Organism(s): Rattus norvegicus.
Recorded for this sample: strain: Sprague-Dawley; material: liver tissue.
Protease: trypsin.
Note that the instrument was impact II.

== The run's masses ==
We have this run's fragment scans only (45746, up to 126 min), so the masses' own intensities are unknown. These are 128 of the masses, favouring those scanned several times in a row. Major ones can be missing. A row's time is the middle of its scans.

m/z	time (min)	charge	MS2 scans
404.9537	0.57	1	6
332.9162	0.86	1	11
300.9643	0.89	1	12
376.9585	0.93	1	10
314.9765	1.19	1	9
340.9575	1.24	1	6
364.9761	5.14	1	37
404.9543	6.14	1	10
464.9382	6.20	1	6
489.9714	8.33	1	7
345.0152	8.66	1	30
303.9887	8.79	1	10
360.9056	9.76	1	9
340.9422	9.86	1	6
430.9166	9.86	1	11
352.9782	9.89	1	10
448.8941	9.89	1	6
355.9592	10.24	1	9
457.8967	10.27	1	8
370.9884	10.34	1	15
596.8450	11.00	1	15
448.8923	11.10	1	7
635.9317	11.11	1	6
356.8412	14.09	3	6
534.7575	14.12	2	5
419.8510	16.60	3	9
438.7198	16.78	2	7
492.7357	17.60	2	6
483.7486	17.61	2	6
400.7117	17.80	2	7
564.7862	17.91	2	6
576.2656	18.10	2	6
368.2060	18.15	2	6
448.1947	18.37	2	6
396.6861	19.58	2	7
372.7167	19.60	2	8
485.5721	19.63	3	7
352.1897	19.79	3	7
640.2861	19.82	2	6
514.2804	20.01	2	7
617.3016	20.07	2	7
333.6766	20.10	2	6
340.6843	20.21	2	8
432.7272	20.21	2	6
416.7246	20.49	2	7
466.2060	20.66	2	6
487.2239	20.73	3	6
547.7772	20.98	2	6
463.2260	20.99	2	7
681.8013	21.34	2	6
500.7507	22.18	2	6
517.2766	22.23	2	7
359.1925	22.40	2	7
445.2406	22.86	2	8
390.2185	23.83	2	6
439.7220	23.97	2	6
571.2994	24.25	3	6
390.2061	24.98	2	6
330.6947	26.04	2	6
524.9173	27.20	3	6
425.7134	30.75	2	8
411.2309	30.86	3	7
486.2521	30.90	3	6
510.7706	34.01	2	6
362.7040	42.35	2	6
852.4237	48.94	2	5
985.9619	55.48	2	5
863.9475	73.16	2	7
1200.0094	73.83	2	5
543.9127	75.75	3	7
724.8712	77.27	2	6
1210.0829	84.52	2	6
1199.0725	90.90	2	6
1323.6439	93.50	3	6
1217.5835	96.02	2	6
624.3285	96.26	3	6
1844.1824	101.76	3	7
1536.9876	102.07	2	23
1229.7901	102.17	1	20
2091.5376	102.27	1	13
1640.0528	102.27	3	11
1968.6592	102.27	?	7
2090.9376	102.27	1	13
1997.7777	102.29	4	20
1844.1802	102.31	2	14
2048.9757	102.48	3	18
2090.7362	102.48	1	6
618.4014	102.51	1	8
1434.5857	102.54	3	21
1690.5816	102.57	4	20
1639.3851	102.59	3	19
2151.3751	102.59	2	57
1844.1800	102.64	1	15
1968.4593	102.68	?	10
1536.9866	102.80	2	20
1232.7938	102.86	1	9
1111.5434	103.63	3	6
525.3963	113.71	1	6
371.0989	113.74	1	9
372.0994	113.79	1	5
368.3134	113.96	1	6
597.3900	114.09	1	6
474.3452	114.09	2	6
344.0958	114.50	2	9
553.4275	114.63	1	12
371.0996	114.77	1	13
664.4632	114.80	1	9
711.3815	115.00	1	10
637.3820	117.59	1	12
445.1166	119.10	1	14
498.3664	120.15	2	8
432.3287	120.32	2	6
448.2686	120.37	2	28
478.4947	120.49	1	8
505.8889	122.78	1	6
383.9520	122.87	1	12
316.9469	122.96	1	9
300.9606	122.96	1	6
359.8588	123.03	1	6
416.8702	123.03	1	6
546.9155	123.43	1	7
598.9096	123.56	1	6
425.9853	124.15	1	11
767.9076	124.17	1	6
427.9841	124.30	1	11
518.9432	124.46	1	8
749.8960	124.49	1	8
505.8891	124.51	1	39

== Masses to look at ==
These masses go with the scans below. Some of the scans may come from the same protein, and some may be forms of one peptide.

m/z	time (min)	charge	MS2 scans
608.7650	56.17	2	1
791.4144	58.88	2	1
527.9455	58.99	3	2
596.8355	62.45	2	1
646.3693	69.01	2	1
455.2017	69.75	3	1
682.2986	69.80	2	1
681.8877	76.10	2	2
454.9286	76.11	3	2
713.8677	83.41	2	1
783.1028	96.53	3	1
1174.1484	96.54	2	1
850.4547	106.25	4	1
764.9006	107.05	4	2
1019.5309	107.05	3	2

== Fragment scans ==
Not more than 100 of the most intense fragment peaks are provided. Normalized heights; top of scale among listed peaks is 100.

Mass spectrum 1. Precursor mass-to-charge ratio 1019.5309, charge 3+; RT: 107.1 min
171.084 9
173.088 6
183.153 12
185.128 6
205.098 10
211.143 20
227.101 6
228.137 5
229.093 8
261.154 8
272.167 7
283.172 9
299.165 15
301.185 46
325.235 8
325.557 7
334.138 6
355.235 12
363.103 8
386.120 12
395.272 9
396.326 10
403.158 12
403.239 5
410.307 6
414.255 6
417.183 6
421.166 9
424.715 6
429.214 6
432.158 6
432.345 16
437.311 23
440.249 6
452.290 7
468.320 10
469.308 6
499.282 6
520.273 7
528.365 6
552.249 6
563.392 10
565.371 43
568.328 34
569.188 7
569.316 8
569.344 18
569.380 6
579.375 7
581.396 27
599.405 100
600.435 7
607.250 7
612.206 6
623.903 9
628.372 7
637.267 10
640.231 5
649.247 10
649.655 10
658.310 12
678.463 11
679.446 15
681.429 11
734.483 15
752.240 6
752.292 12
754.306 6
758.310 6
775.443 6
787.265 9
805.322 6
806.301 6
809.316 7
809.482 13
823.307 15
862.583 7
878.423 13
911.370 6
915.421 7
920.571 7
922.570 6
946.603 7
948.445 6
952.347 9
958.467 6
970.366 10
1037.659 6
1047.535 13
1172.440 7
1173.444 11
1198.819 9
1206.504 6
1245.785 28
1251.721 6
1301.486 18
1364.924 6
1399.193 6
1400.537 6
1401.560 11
Best hit: ESFGEDTGFMAEVLNAIPILLQIPGLPGK
Reliability: 90%
Competing matches: none
From: Cytochrome P450 2D26 (Cyp2d26, P10634)
Peak identities: [(301.19, "y3"), (403.16, "b4-H2O"), (421.17, "b4"), (681.43, "y7"), (809.48, "y8"), (823.31, "b8"), (922.57, "y9"), (952.35, "b9-H2O"), (970.37, "b9"), (1172.44, "b11"), (1173.44, "b11 isotope"), (1245.79, "y12"), (1301.49, "b12"), (1400.54, "b13")]

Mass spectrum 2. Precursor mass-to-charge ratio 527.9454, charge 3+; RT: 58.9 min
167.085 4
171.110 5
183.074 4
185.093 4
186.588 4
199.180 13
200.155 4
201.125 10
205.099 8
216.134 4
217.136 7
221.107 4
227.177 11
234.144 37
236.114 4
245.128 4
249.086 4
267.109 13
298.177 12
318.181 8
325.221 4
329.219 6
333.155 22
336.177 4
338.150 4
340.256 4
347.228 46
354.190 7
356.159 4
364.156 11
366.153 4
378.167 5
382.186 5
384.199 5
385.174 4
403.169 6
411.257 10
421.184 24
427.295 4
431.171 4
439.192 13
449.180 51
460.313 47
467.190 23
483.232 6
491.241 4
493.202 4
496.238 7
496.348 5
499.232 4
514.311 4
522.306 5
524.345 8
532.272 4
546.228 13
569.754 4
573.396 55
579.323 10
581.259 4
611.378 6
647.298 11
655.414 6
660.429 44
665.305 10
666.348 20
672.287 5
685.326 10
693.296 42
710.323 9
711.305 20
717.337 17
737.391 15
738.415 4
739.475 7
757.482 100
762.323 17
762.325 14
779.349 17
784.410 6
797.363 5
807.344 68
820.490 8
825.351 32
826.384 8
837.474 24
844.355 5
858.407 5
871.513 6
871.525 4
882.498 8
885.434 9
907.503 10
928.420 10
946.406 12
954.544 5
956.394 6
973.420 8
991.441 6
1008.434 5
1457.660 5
Best hit: EAEHPFNPSILLSK
Reliability: 99%
Competing matches: none
From: Cytochrome P450 2D26 (Cyp2d26, P10634)
Peak identities: [(183.07, "b2-H2O"), (185.09, "int. PS"), (199.18, "int. IL-CO"), (201.13, "int. SI"), (216.13, "y2-H2O"), (227.18, "int. IL"), (234.14, "y2"), (245.13, "int. PF"), (267.11, "int. EH"), (298.18, "int. PSI"), (329.22, "y3-H2O"), (347.23, "y3"), (356.16, "b6^2+"), (382.19, "int. HPF"), (411.26, "int. PSIL"), (439.19, "a4"), (449.18, "b4-H2O"), (460.31, "y4"), (467.19, "b4"), (524.35, "int. PSILL"), (546.23, "b5-H2O"), (573.40, "y5"), (611.38, "int. PSILLS"), (660.43, "y6"), (693.30, "b6-H2O"), (711.31, "b6"), (739.48, "y7-H2O"), (757.48, "y7"), (807.34, "b7-H2O"), (825.35, "b7"), (871.53, "y8")]

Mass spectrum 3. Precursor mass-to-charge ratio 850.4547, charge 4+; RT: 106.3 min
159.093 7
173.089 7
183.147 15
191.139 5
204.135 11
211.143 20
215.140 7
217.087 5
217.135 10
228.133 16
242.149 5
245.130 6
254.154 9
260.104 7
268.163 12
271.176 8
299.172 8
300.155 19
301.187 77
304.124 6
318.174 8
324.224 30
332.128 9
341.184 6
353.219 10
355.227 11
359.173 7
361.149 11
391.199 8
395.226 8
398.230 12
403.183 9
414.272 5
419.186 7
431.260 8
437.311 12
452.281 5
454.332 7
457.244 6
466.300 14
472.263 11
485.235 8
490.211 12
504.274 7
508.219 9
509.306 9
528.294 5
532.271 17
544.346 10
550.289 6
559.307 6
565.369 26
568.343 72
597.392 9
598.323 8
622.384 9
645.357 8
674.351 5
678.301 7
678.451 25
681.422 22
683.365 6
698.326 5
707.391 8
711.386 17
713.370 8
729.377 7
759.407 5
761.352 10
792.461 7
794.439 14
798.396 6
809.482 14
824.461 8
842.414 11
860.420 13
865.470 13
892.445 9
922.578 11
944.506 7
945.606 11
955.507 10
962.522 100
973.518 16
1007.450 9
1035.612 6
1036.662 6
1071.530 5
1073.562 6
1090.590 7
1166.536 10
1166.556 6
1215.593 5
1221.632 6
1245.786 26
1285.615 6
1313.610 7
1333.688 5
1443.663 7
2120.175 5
Compared with scan 1, this peptide measures about 342.22 Da heavier. Recurring here: scan 1's y3, y7, y8, y9 and y12.
Best hit: TLKESFGEDTGFMAEVLNAIPILLQIPGLPGK
Reliability: 90%
Competing matches: none
From: Cytochrome P450 2D26 (Cyp2d26, P10634)
Peak identities: [(204.14, "y2"), (215.14, "b2"), (228.13, "b4-NH3^2+"), (299.17, "int. LNA"), (300.16, "int. AEV"), (301.19, "y3"), (332.13, "int. MAE"), (414.27, "y4"), (437.31, "int. IPIL"), (559.31, "b5"), (565.37, "int. PILLQ"), (568.34, "y6"), (678.45, "int. PILLQI"), (681.42, "y7"), (792.46, "y8-NH3"), (809.48, "y8"), (892.45, "b8"), (922.58, "y9"), (1007.45, "b9"), (1035.61, "y20-NH3^2+"), (1245.79, "y12"), (1443.66, "b13")]

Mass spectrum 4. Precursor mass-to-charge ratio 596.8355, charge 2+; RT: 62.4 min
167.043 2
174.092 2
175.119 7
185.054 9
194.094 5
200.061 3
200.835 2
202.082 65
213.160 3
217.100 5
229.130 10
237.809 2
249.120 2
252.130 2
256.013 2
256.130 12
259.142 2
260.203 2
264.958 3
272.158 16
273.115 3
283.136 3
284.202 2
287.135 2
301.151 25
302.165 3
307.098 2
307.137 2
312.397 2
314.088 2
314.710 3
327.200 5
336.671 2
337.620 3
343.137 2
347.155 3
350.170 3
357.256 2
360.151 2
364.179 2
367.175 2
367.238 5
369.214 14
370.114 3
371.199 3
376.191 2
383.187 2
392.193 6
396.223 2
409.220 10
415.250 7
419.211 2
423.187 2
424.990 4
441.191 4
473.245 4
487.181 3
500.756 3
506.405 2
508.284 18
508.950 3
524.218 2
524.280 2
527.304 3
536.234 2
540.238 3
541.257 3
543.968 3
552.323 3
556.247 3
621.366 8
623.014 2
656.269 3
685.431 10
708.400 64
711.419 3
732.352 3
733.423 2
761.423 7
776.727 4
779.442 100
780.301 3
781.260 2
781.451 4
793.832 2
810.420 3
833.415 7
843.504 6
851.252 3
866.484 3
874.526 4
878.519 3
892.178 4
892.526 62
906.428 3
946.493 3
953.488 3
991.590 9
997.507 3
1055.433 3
Best hit: SNVIASLVYAR
Reliability: 99%
Competing matches: none
From: Cytochrome P450 2D26 (Cyp2d26, P10634)
Peak identities: [(175.12, "y1"), (185.05, "b2-NH3"), (202.08, "b2"), (213.16, "int. VI"), (229.13, "y2-NH3"), (272.16, "int. IAS"), (283.14, "b3-H2O"), (301.15, "b3"), (327.20, "int. NVI"), (392.19, "y3-NH3"), (396.22, "b4-H2O"), (409.22, "y3"), (508.28, "y4"), (621.37, "y5"), (708.40, "y6"), (761.42, "y7-H2O"), (779.44, "y7"), (874.53, "y8-H2O"), (892.53, "y8"), (991.59, "y9")]

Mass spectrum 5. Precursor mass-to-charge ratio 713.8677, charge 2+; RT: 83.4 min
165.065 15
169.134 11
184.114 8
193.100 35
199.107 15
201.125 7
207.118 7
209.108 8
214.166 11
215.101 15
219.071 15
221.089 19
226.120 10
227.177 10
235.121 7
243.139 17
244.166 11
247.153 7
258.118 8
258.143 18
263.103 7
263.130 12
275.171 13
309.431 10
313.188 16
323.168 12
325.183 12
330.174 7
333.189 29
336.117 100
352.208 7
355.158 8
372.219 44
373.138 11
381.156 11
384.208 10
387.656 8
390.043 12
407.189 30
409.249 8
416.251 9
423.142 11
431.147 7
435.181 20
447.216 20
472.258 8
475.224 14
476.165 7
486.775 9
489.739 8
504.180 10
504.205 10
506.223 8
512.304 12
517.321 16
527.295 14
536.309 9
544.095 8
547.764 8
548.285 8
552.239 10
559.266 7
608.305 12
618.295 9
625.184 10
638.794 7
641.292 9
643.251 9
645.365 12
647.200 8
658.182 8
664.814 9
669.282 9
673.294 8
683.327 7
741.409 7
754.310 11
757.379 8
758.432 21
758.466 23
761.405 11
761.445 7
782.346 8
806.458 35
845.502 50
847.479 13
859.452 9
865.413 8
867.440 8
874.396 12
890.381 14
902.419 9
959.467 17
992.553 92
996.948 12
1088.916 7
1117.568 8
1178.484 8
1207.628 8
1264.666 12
Best hit: YGDVFSLQIAWK
Reliability: 99%
Competing matches: none
From: Cytochrome P450 2D26 (Cyp2d26, P10634)
Peak identities: [(193.10, "a2"), (221.09, "b2"), (333.19, "y2"), (336.12, "b3"), (407.19, "a4"), (435.18, "b4"), (517.32, "y4"), (641.29, "a6"), (645.37, "y5"), (669.28, "b6"), (758.47, "y6"), (845.50, "y7"), (992.55, "y8")]

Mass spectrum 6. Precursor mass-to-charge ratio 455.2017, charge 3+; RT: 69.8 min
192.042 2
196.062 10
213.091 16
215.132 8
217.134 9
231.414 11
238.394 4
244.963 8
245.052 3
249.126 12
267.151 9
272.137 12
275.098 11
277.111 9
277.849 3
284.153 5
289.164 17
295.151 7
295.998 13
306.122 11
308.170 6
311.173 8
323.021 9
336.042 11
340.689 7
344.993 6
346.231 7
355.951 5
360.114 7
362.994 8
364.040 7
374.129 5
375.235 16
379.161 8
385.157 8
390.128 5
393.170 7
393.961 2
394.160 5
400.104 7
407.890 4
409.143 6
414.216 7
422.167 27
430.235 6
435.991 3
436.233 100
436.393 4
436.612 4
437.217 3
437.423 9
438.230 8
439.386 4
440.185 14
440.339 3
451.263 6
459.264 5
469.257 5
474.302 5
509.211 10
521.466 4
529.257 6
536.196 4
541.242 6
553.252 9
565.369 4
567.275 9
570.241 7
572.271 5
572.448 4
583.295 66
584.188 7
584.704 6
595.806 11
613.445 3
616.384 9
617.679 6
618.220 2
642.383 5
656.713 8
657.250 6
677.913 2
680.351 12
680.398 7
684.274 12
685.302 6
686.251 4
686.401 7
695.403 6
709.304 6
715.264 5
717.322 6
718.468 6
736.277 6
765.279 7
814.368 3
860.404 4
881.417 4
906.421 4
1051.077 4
Best hit: FEYEDPFFNR
Reliability: 99%
Competing matches: none
From: Cytochrome P450 2D26 (Cyp2d26, P10634)
Peak identities: [(249.13, "a2"), (272.14, "y2-NH3"), (289.16, "y2"), (422.17, "b3-H2O"), (436.23, "y3"), (440.19, "b3"), (583.30, "y4"), (680.35, "y5"), (906.42, "y7-H2O")]

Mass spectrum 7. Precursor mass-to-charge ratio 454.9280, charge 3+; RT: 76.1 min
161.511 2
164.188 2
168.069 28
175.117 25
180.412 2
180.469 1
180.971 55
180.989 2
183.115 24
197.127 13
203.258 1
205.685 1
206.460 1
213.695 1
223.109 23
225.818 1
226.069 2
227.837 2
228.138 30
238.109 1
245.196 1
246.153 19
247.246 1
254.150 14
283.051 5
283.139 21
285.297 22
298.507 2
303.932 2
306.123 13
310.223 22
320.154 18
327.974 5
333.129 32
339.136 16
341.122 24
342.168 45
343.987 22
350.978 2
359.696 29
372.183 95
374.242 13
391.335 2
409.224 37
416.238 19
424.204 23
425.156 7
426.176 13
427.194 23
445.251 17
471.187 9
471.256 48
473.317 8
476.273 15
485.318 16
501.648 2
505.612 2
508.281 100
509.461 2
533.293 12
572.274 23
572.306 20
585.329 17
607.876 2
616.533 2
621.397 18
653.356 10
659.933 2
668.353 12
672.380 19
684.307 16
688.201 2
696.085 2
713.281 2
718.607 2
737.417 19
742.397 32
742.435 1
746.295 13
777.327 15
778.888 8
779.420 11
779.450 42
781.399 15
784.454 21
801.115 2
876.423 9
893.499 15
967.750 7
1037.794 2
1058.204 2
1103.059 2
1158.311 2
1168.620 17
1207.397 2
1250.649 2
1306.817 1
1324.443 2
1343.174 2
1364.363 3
Relative to scan 4, the neutral mass is about 170.11 Da heavier. Shared peaks include that scan's y1 and y4. Shifted by that mass: scan 4's b2 to 372.18 (b4 here), b3 to 471.26 (b5 here).
Best hit: AVSNVIASLVYAR
Reliability: 98%
Competing matches: none
From: Cytochrome P450 2D26 (Cyp2d26, P10634)
Peak identities: [(175.12, "y1"), (246.15, "y2"), (372.18, "b4"), (471.26, "b5"), (508.28, "y4"), (742.40, "b8"), (779.42, "y7")]

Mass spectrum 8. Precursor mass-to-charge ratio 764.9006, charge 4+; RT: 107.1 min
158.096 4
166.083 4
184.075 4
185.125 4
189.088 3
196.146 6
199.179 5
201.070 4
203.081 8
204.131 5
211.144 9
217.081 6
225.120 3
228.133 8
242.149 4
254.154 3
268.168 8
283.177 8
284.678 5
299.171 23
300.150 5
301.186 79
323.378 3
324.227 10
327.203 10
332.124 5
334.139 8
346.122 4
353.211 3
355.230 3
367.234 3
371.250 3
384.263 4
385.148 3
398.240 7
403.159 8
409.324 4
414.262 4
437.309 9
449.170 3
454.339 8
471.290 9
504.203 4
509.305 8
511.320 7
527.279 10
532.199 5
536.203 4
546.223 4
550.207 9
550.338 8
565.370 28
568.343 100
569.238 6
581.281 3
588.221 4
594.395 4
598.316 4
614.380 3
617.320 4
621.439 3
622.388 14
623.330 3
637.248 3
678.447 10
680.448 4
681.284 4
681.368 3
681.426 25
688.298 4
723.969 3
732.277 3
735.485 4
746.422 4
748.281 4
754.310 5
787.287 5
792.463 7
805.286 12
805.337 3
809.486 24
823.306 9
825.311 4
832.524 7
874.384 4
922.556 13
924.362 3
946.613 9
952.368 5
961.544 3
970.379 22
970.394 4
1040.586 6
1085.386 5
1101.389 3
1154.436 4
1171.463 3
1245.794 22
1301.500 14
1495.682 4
Same neutral mass as scan 1, in a different charge state and at about the same time. Recurring here: scan 1's b8, b9, b12, y3, y7, y8, y9 and y12.
Best hit: ESFGEDTGFMAEVLNAIPILLQIPGLPGK
Reliability: 90%
Competing matches: none
From: Cytochrome P450 2D26 (Cyp2d26, P10634)
Peak identities: [(189.09, "a2"), (204.13, "y2"), (211.14, "int. IP"), (217.08, "b2"), (228.13, "int. LN"), (242.15, "int. LQ"), (283.18, "y3-H2O"), (284.68, "y6^2+"), (299.17, "int. LNA"), (301.19, "y3"), (324.23, "int. IPI"), (327.20, "int. VLN"), (332.12, "int. MAE"), (334.14, "int. FGE"), (346.12, "int. EDT"), (355.23, "int. LLQ"), (398.24, "int. VLNA"), (403.16, "b4-H2O"), (437.31, "int. IPIL"), (471.29, "y5"), (532.20, "b5-H2O"), (550.21, "b5"), (565.37, "int. PILLQ"), (568.34, "y6"), (678.45, "int. PILLQI"), (681.43, "y7"), (748.28, "b7-H2O"), (792.46, "y8-NH3"), (805.29, "b8-H2O"), (809.49, "y8"), (823.31, "b8"), (922.56, "y9"), (952.37, "b9-H2O"), (970.38, "b9"), (1154.44, "b11-H2O"), (1245.79, "y12"), (1301.50, "b12")]

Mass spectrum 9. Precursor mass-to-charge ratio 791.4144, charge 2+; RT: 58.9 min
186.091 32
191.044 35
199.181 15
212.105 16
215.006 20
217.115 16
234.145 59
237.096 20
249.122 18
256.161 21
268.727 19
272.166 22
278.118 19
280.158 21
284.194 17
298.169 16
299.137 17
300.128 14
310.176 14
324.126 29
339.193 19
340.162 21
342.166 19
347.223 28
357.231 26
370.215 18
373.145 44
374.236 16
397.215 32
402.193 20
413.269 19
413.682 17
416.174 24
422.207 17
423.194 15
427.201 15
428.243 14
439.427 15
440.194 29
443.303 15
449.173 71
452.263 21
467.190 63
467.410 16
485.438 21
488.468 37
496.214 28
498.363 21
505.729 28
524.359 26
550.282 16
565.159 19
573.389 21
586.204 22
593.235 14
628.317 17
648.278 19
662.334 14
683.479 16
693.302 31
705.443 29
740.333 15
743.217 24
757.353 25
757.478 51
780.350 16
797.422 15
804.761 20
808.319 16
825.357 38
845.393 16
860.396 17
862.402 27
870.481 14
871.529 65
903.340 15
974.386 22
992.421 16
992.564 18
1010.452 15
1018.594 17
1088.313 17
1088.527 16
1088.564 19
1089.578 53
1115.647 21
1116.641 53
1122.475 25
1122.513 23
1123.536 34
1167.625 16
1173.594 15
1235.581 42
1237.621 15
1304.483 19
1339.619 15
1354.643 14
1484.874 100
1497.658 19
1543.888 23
The same neutral mass as scan 2, in a different charge state and at about the same time. Recurring here: that scan's b4, b7, y2, y3, y5, y7 and y8.
Best hit: EAEHPFNPSILLSK
Reliability: 99%
Competing matches: none
From: Cytochrome P450 2D26 (Cyp2d26, P10634)
Peak identities: [(217.12, "y2-NH3"), (234.15, "y2"), (299.14, "int. NPS"), (347.22, "y3"), (449.17, "b4-H2O"), (467.19, "b4"), (496.21, "b9-H2O^2+"), (573.39, "y5"), (693.30, "b6-H2O"), (757.48, "y7"), (808.32, "b7-NH3"), (825.36, "b7"), (871.53, "y8"), (992.42, "b9-NH3"), (1018.59, "y9"), (1115.65, "y10"), (1122.51, "b10")]

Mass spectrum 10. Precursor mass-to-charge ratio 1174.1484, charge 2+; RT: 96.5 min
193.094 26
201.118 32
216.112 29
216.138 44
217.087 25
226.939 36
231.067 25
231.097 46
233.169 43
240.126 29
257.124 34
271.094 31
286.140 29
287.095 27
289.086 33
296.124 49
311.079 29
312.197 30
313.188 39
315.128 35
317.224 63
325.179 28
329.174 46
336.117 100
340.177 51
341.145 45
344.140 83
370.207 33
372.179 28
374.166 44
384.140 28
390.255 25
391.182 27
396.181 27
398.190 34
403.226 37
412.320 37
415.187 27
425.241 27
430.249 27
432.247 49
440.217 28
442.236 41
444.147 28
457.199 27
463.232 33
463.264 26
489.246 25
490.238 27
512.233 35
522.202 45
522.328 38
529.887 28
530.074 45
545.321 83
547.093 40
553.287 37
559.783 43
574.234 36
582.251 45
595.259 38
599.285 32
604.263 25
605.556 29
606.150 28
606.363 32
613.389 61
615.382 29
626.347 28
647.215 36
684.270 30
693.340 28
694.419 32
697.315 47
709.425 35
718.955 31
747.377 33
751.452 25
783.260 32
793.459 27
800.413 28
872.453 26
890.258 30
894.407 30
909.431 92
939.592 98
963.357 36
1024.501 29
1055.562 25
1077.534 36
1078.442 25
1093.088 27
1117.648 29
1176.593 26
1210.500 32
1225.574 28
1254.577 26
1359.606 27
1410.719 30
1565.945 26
Best hit: none found

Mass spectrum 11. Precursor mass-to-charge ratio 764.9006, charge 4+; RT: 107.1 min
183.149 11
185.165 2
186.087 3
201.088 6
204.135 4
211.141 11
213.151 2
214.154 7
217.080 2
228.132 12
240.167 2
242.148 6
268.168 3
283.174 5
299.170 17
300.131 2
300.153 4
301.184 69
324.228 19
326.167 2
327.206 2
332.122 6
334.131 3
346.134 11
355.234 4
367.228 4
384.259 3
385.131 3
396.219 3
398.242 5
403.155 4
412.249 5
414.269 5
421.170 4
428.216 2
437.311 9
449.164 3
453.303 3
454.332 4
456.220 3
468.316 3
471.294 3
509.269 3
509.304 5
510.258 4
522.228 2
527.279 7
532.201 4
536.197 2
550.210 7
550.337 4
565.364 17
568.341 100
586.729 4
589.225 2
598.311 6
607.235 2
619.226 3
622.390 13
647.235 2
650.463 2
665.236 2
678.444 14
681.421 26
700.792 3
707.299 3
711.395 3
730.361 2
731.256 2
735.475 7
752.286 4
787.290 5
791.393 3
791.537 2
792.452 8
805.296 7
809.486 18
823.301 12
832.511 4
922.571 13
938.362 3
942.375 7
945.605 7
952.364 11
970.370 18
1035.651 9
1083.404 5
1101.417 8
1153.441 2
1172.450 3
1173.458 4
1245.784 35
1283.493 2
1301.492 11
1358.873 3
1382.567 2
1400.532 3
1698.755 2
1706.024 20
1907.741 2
The same precursor as scan 8 and at about the same time. The peaks in common include scan 8's y2, y3, y5, y6, y7, y8, y9 and y12.
Best hit: ESFGEDTGFMAEVLNAIPILLQIPGLPGK
Reliability: 99%
Competing matches: none
From: Cytochrome P450 2D26 (Cyp2d26, P10634)
Peak identities: [(183.15, "int. IP-CO"), (186.09, "int. NA"), (204.14, "y2"), (211.14, "int. IP"), (214.15, "int. LQ-CO"), (217.08, "b2"), (228.13, "int. LN"), (242.15, "int. LQ"), (283.17, "y3-H2O"), (299.17, "int. LNA"), (300.15, "int. AEV"), (301.18, "y3"), (324.23, "int. IPI"), (346.13, "b3-H2O"), (355.23, "int. LLQ"), (396.22, "int. NAIP"), (403.16, "b4-H2O"), (414.27, "y4"), (421.17, "b4"), (437.31, "int. IPIL"), (449.16, "int. FGED"), (468.32, "int. ILLQ"), (471.29, "y5"), (532.20, "b5-H2O"), (550.21, "b5"), (565.36, "int. PILLQ"), (568.34, "y6"), (647.24, "b6-H2O"), (665.24, "b6"), (681.42, "y7"), (792.45, "y8-NH3"), (805.30, "b8-H2O"), (809.49, "y8"), (823.30, "b8"), (922.57, "y9"), (942.38, "a9"), (952.36, "b9-H2O"), (970.37, "b9"), (1035.65, "y10"), (1083.40, "b10-H2O"), (1101.42, "b10"), (1172.45, "b11"), (1245.78, "y12"), (1283.49, "b12-H2O"), (1301.49, "b12"), (1358.87, "y13"), (1382.57, "b13-H2O")]

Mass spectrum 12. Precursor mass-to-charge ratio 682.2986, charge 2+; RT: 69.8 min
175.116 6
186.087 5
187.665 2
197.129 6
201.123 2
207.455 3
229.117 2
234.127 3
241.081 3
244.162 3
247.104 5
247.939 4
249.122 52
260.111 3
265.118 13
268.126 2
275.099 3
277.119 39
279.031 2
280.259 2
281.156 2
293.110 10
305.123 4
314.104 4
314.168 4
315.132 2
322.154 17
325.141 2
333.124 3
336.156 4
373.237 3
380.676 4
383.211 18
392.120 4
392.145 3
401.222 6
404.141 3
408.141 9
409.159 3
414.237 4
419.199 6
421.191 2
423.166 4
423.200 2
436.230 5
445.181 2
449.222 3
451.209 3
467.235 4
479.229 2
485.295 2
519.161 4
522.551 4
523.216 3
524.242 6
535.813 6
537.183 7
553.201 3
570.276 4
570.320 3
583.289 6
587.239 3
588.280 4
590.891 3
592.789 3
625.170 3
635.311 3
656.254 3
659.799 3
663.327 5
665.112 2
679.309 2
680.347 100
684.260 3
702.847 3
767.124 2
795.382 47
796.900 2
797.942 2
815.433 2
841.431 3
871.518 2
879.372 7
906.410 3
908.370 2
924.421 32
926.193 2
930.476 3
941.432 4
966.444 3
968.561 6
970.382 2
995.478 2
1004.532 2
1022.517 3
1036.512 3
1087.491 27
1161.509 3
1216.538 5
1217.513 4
The same neutral mass as scan 6, in a different charge state and at about the same time. Recurring here: that scan's y3, y4 and y5.
Best hit: FEYEDPFFNR
Reliability: 99%
Competing matches: none
From: Cytochrome P450 2D26 (Cyp2d26, P10634)
Peak identities: [(175.12, "y1"), (249.12, "a2"), (277.12, "b2"), (408.14, "int. YED"), (419.20, "y3-NH3"), (436.23, "y3"), (537.18, "int. EYED"), (583.29, "y4"), (656.25, "a5"), (663.33, "y5-NH3"), (680.35, "y5"), (684.26, "b5"), (795.38, "y6"), (906.41, "y7-H2O"), (924.42, "y7"), (1087.49, "y8"), (1216.54, "y9")]

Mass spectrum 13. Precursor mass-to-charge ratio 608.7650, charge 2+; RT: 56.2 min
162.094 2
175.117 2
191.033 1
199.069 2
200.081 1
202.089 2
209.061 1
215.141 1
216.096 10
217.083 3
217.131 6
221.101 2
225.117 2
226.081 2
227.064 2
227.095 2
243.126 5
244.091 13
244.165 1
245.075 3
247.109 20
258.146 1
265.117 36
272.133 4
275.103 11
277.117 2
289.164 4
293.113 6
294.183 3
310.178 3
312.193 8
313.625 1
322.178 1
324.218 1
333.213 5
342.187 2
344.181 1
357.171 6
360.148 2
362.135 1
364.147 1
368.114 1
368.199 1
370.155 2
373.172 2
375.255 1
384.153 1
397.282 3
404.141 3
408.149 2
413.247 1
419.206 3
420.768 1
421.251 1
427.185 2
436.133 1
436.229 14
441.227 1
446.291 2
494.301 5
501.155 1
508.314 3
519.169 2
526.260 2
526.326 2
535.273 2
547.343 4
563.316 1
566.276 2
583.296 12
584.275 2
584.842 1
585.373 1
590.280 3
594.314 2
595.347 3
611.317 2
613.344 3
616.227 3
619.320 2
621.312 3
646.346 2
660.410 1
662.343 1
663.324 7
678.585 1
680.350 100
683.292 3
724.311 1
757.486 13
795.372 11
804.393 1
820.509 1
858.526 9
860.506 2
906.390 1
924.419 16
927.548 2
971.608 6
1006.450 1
Against scan 12, this peptide measures about 147.07 Da lighter. Recurring here: scan 12's y1, y3, y4, y5, y6 and y7.
Best hit: EYEDPFFNR
Reliability: 99%
Competing matches: none
From: Cytochrome P450 2D26 (Cyp2d26, P10634)
Peak identities: [(175.12, "y1"), (217.08, "int. ED-CO"), (227.06, "int. ED-H2O"), (245.08, "int. ED"), (265.12, "a2"), (272.13, "y2-NH3"), (275.10, "b2-H2O"), (289.16, "y2"), (293.11, "b2"), (404.14, "b3-H2O"), (419.21, "y3-NH3"), (436.23, "y3"), (519.17, "b4-H2O"), (566.28, "y4-NH3"), (583.30, "y4"), (616.23, "b5-H2O"), (663.32, "y5-NH3"), (680.35, "y5"), (795.37, "y6"), (924.42, "y7")]

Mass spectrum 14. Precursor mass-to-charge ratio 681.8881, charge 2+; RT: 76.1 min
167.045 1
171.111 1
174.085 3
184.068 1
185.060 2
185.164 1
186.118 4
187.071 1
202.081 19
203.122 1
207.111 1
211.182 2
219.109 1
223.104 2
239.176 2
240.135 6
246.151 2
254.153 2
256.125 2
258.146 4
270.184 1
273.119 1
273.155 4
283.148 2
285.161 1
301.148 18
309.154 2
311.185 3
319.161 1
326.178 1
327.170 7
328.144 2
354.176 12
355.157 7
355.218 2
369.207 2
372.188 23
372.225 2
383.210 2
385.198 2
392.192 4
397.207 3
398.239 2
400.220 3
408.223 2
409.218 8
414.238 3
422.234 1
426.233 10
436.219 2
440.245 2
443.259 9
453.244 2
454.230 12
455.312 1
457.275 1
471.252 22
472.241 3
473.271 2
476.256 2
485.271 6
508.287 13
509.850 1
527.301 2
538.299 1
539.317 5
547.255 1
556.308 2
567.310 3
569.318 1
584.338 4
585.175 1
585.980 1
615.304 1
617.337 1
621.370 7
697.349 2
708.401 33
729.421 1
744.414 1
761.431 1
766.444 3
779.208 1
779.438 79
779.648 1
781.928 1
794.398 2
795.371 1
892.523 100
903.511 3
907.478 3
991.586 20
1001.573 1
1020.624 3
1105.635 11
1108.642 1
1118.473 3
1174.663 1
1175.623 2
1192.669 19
The same neutral mass as scan 7, in a different charge state and at about the same time. The peaks in common include that scan's b4, b5, y2, y4 and y7.
Best hit: AVSNVIASLVYAR
Reliability: 99%
Competing matches: none
From: Cytochrome P450 2D26 (Cyp2d26, P10634)
Peak identities: [(171.11, "b2"), (174.09, "int. SN-CO"), (202.08, "int. SN"), (240.14, "b3-H2O"), (246.15, "y2"), (258.15, "b3"), (301.15, "int. VSN"), (354.18, "b4-H2O"), (355.16, "b4-NH3"), (372.19, "b4"), (392.19, "y3-NH3"), (398.24, "int. NVIA"), (400.22, "int. VSNV"), (409.22, "y3"), (443.26, "a5"), (453.24, "b5-H2O"), (454.23, "b5-NH3"), (471.25, "b5"), (508.29, "y4"), (567.31, "b6-NH3"), (584.34, "b6"), (621.37, "y5"), (708.40, "y6"), (761.43, "y7-H2O"), (779.44, "y7"), (892.52, "y8"), (991.59, "y9"), (1105.64, "y10"), (1174.66, "y11-H2O"), (1175.62, "y11-NH3"), (1192.67, "y11")]

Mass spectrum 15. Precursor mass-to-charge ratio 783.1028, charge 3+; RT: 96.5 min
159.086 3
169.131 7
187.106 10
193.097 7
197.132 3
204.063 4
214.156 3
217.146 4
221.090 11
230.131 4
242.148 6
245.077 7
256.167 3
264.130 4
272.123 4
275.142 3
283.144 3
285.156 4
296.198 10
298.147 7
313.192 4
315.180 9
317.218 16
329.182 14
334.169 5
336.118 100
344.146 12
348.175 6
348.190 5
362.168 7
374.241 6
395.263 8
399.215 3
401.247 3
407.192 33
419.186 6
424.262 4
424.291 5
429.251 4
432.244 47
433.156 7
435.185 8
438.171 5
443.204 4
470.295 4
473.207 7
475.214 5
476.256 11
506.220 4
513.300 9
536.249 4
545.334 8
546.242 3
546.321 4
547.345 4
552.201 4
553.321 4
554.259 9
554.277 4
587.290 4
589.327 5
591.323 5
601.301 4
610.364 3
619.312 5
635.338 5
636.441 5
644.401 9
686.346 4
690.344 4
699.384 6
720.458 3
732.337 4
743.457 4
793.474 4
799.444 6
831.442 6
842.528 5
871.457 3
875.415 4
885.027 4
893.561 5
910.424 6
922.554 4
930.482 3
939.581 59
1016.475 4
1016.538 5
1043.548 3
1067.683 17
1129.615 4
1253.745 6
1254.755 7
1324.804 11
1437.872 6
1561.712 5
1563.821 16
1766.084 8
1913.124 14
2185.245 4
Compared with scan 5, this peptide measures about 920.57 Da heavier. Recurring here: scan 5's b2, b3 and b4. Shifted by that mass: scan 5's y2 to 1253.75 (y11 here), y4 to 1437.87 (y13 here), y7 to 1766.08 (y16 here), y8 to 1913.12 (y17 here).
Best hit: YGDVFSLQIAWKPVVVIN[Deamidated]GLK
Reliability: 99%
Competing matches: none
From: Cytochrome P450 2D26 (Cyp2d26, P10634)
Peak identities: [(193.10, "a2"), (214.16, "int. LQ-CO"), (221.09, "b2"), (242.15, "int. LQ"), (272.12, "int. GDV"), (296.20, "int. PVV"), (315.18, "int. WK"), (317.22, "y3"), (329.18, "int. SLQ"), (336.12, "b3"), (348.19, "int. FSL"), (362.17, "int. DVF"), (395.26, "int. PVVV"), (407.19, "a4"), (424.29, "int. KPVV"), (432.24, "y4"), (435.19, "b4"), (470.30, "y9^2+"), (545.33, "y5"), (644.40, "y6"), (743.46, "y7"), (842.53, "y8"), (910.42, "b8"), (922.55, "y9-NH3"), (939.58, "y9"), (1067.68, "y10"), (1253.75, "y11"), (1254.76, "y11 isotope"), (1324.80, "y12"), (1437.87, "y13"), (1766.08, "y16"), (1913.12, "y17")]

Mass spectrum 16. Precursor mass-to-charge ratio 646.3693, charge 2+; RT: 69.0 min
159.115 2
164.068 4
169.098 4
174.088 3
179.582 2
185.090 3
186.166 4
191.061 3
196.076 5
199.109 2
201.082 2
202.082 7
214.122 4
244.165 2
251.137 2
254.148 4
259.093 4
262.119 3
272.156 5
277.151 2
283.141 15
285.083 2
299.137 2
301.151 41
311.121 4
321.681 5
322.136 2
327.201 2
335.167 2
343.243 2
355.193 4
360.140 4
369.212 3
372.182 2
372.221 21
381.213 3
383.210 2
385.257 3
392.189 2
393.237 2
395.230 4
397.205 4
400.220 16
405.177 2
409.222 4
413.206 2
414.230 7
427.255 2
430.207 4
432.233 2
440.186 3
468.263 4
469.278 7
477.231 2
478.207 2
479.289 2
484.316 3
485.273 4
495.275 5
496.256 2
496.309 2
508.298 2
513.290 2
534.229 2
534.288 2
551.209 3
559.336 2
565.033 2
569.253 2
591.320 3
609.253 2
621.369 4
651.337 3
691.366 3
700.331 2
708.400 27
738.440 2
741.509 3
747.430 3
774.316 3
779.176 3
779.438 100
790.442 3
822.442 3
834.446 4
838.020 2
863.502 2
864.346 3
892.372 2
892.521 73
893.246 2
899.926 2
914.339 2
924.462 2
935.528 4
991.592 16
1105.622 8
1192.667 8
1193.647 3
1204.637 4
Against scan 14, the neutral mass is about 71.04 Da lighter. Shared peaks include scan 14's y3, y5, y6, y7, y8, y9, y10 and y11. Shifted by that mass: that scan's b4 to 301.15 (b3 here), b5 to 400.22 (b4 here).
Best hit: VSNVIASLVYAR
Reliability: 99%
Competing matches: none
From: Cytochrome P450 2D26 (Cyp2d26, P10634)
Peak identities: [(159.12, "a2"), (169.10, "b2-H2O"), (174.09, "int. SN-CO"), (202.08, "int. SN"), (283.14, "b3-H2O"), (301.15, "b3"), (327.20, "int. NVI"), (372.22, "a4"), (381.21, "y7-H2O^2+"), (392.19, "y3-NH3"), (400.22, "b4"), (409.22, "y3"), (496.31, "y9^2+"), (621.37, "y5"), (691.37, "y6-NH3"), (708.40, "y6"), (779.44, "y7"), (892.52, "y8"), (991.59, "y9"), (1105.62, "y10"), (1192.67, "y11")]

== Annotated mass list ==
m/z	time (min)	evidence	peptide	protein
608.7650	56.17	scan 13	EYEDPFFNR	Cyp2d26
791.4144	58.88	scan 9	EAEHPFNPSILLSK	Cyp2d26
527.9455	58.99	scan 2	EAEHPFNPSILLSK	Cyp2d26
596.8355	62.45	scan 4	SNVIASLVYAR	Cyp2d26
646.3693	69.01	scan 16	VSNVIASLVYAR	Cyp2d26
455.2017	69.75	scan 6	FEYEDPFFNR	Cyp2d26
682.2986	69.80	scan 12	FEYEDPFFNR	Cyp2d26
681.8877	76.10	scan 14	AVSNVIASLVYAR	Cyp2d26
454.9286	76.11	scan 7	AVSNVIASLVYAR	Cyp2d26
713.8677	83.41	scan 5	YGDVFSLQIAWK	Cyp2d26
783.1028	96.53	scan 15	YGDVFSLQIAWKPVVVIN[Deamidated]GLK	Cyp2d26
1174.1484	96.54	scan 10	unknown	-
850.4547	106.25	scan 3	TLKESFGEDTGFMAEVLNAIPILLQIPGLPGK	Cyp2d26
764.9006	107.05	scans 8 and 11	ESFGEDTGFMAEVLNAIPILLQIPGLPGK	Cyp2d26
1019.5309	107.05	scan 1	ESFGEDTGFMAEVLNAIPILLQIPGLPGK	Cyp2d26

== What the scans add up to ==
- Scans 1, 2, 3, 4, 5, 6, 7, 8, 9, 11, 12, 13, 14, 15 and 16: 10 peptides of Cytochrome P450 2D26 (Cyp2d26, P10634). These scans cover residues 68-88, 170-196, 198-207 and 211-242 of its 500 residues.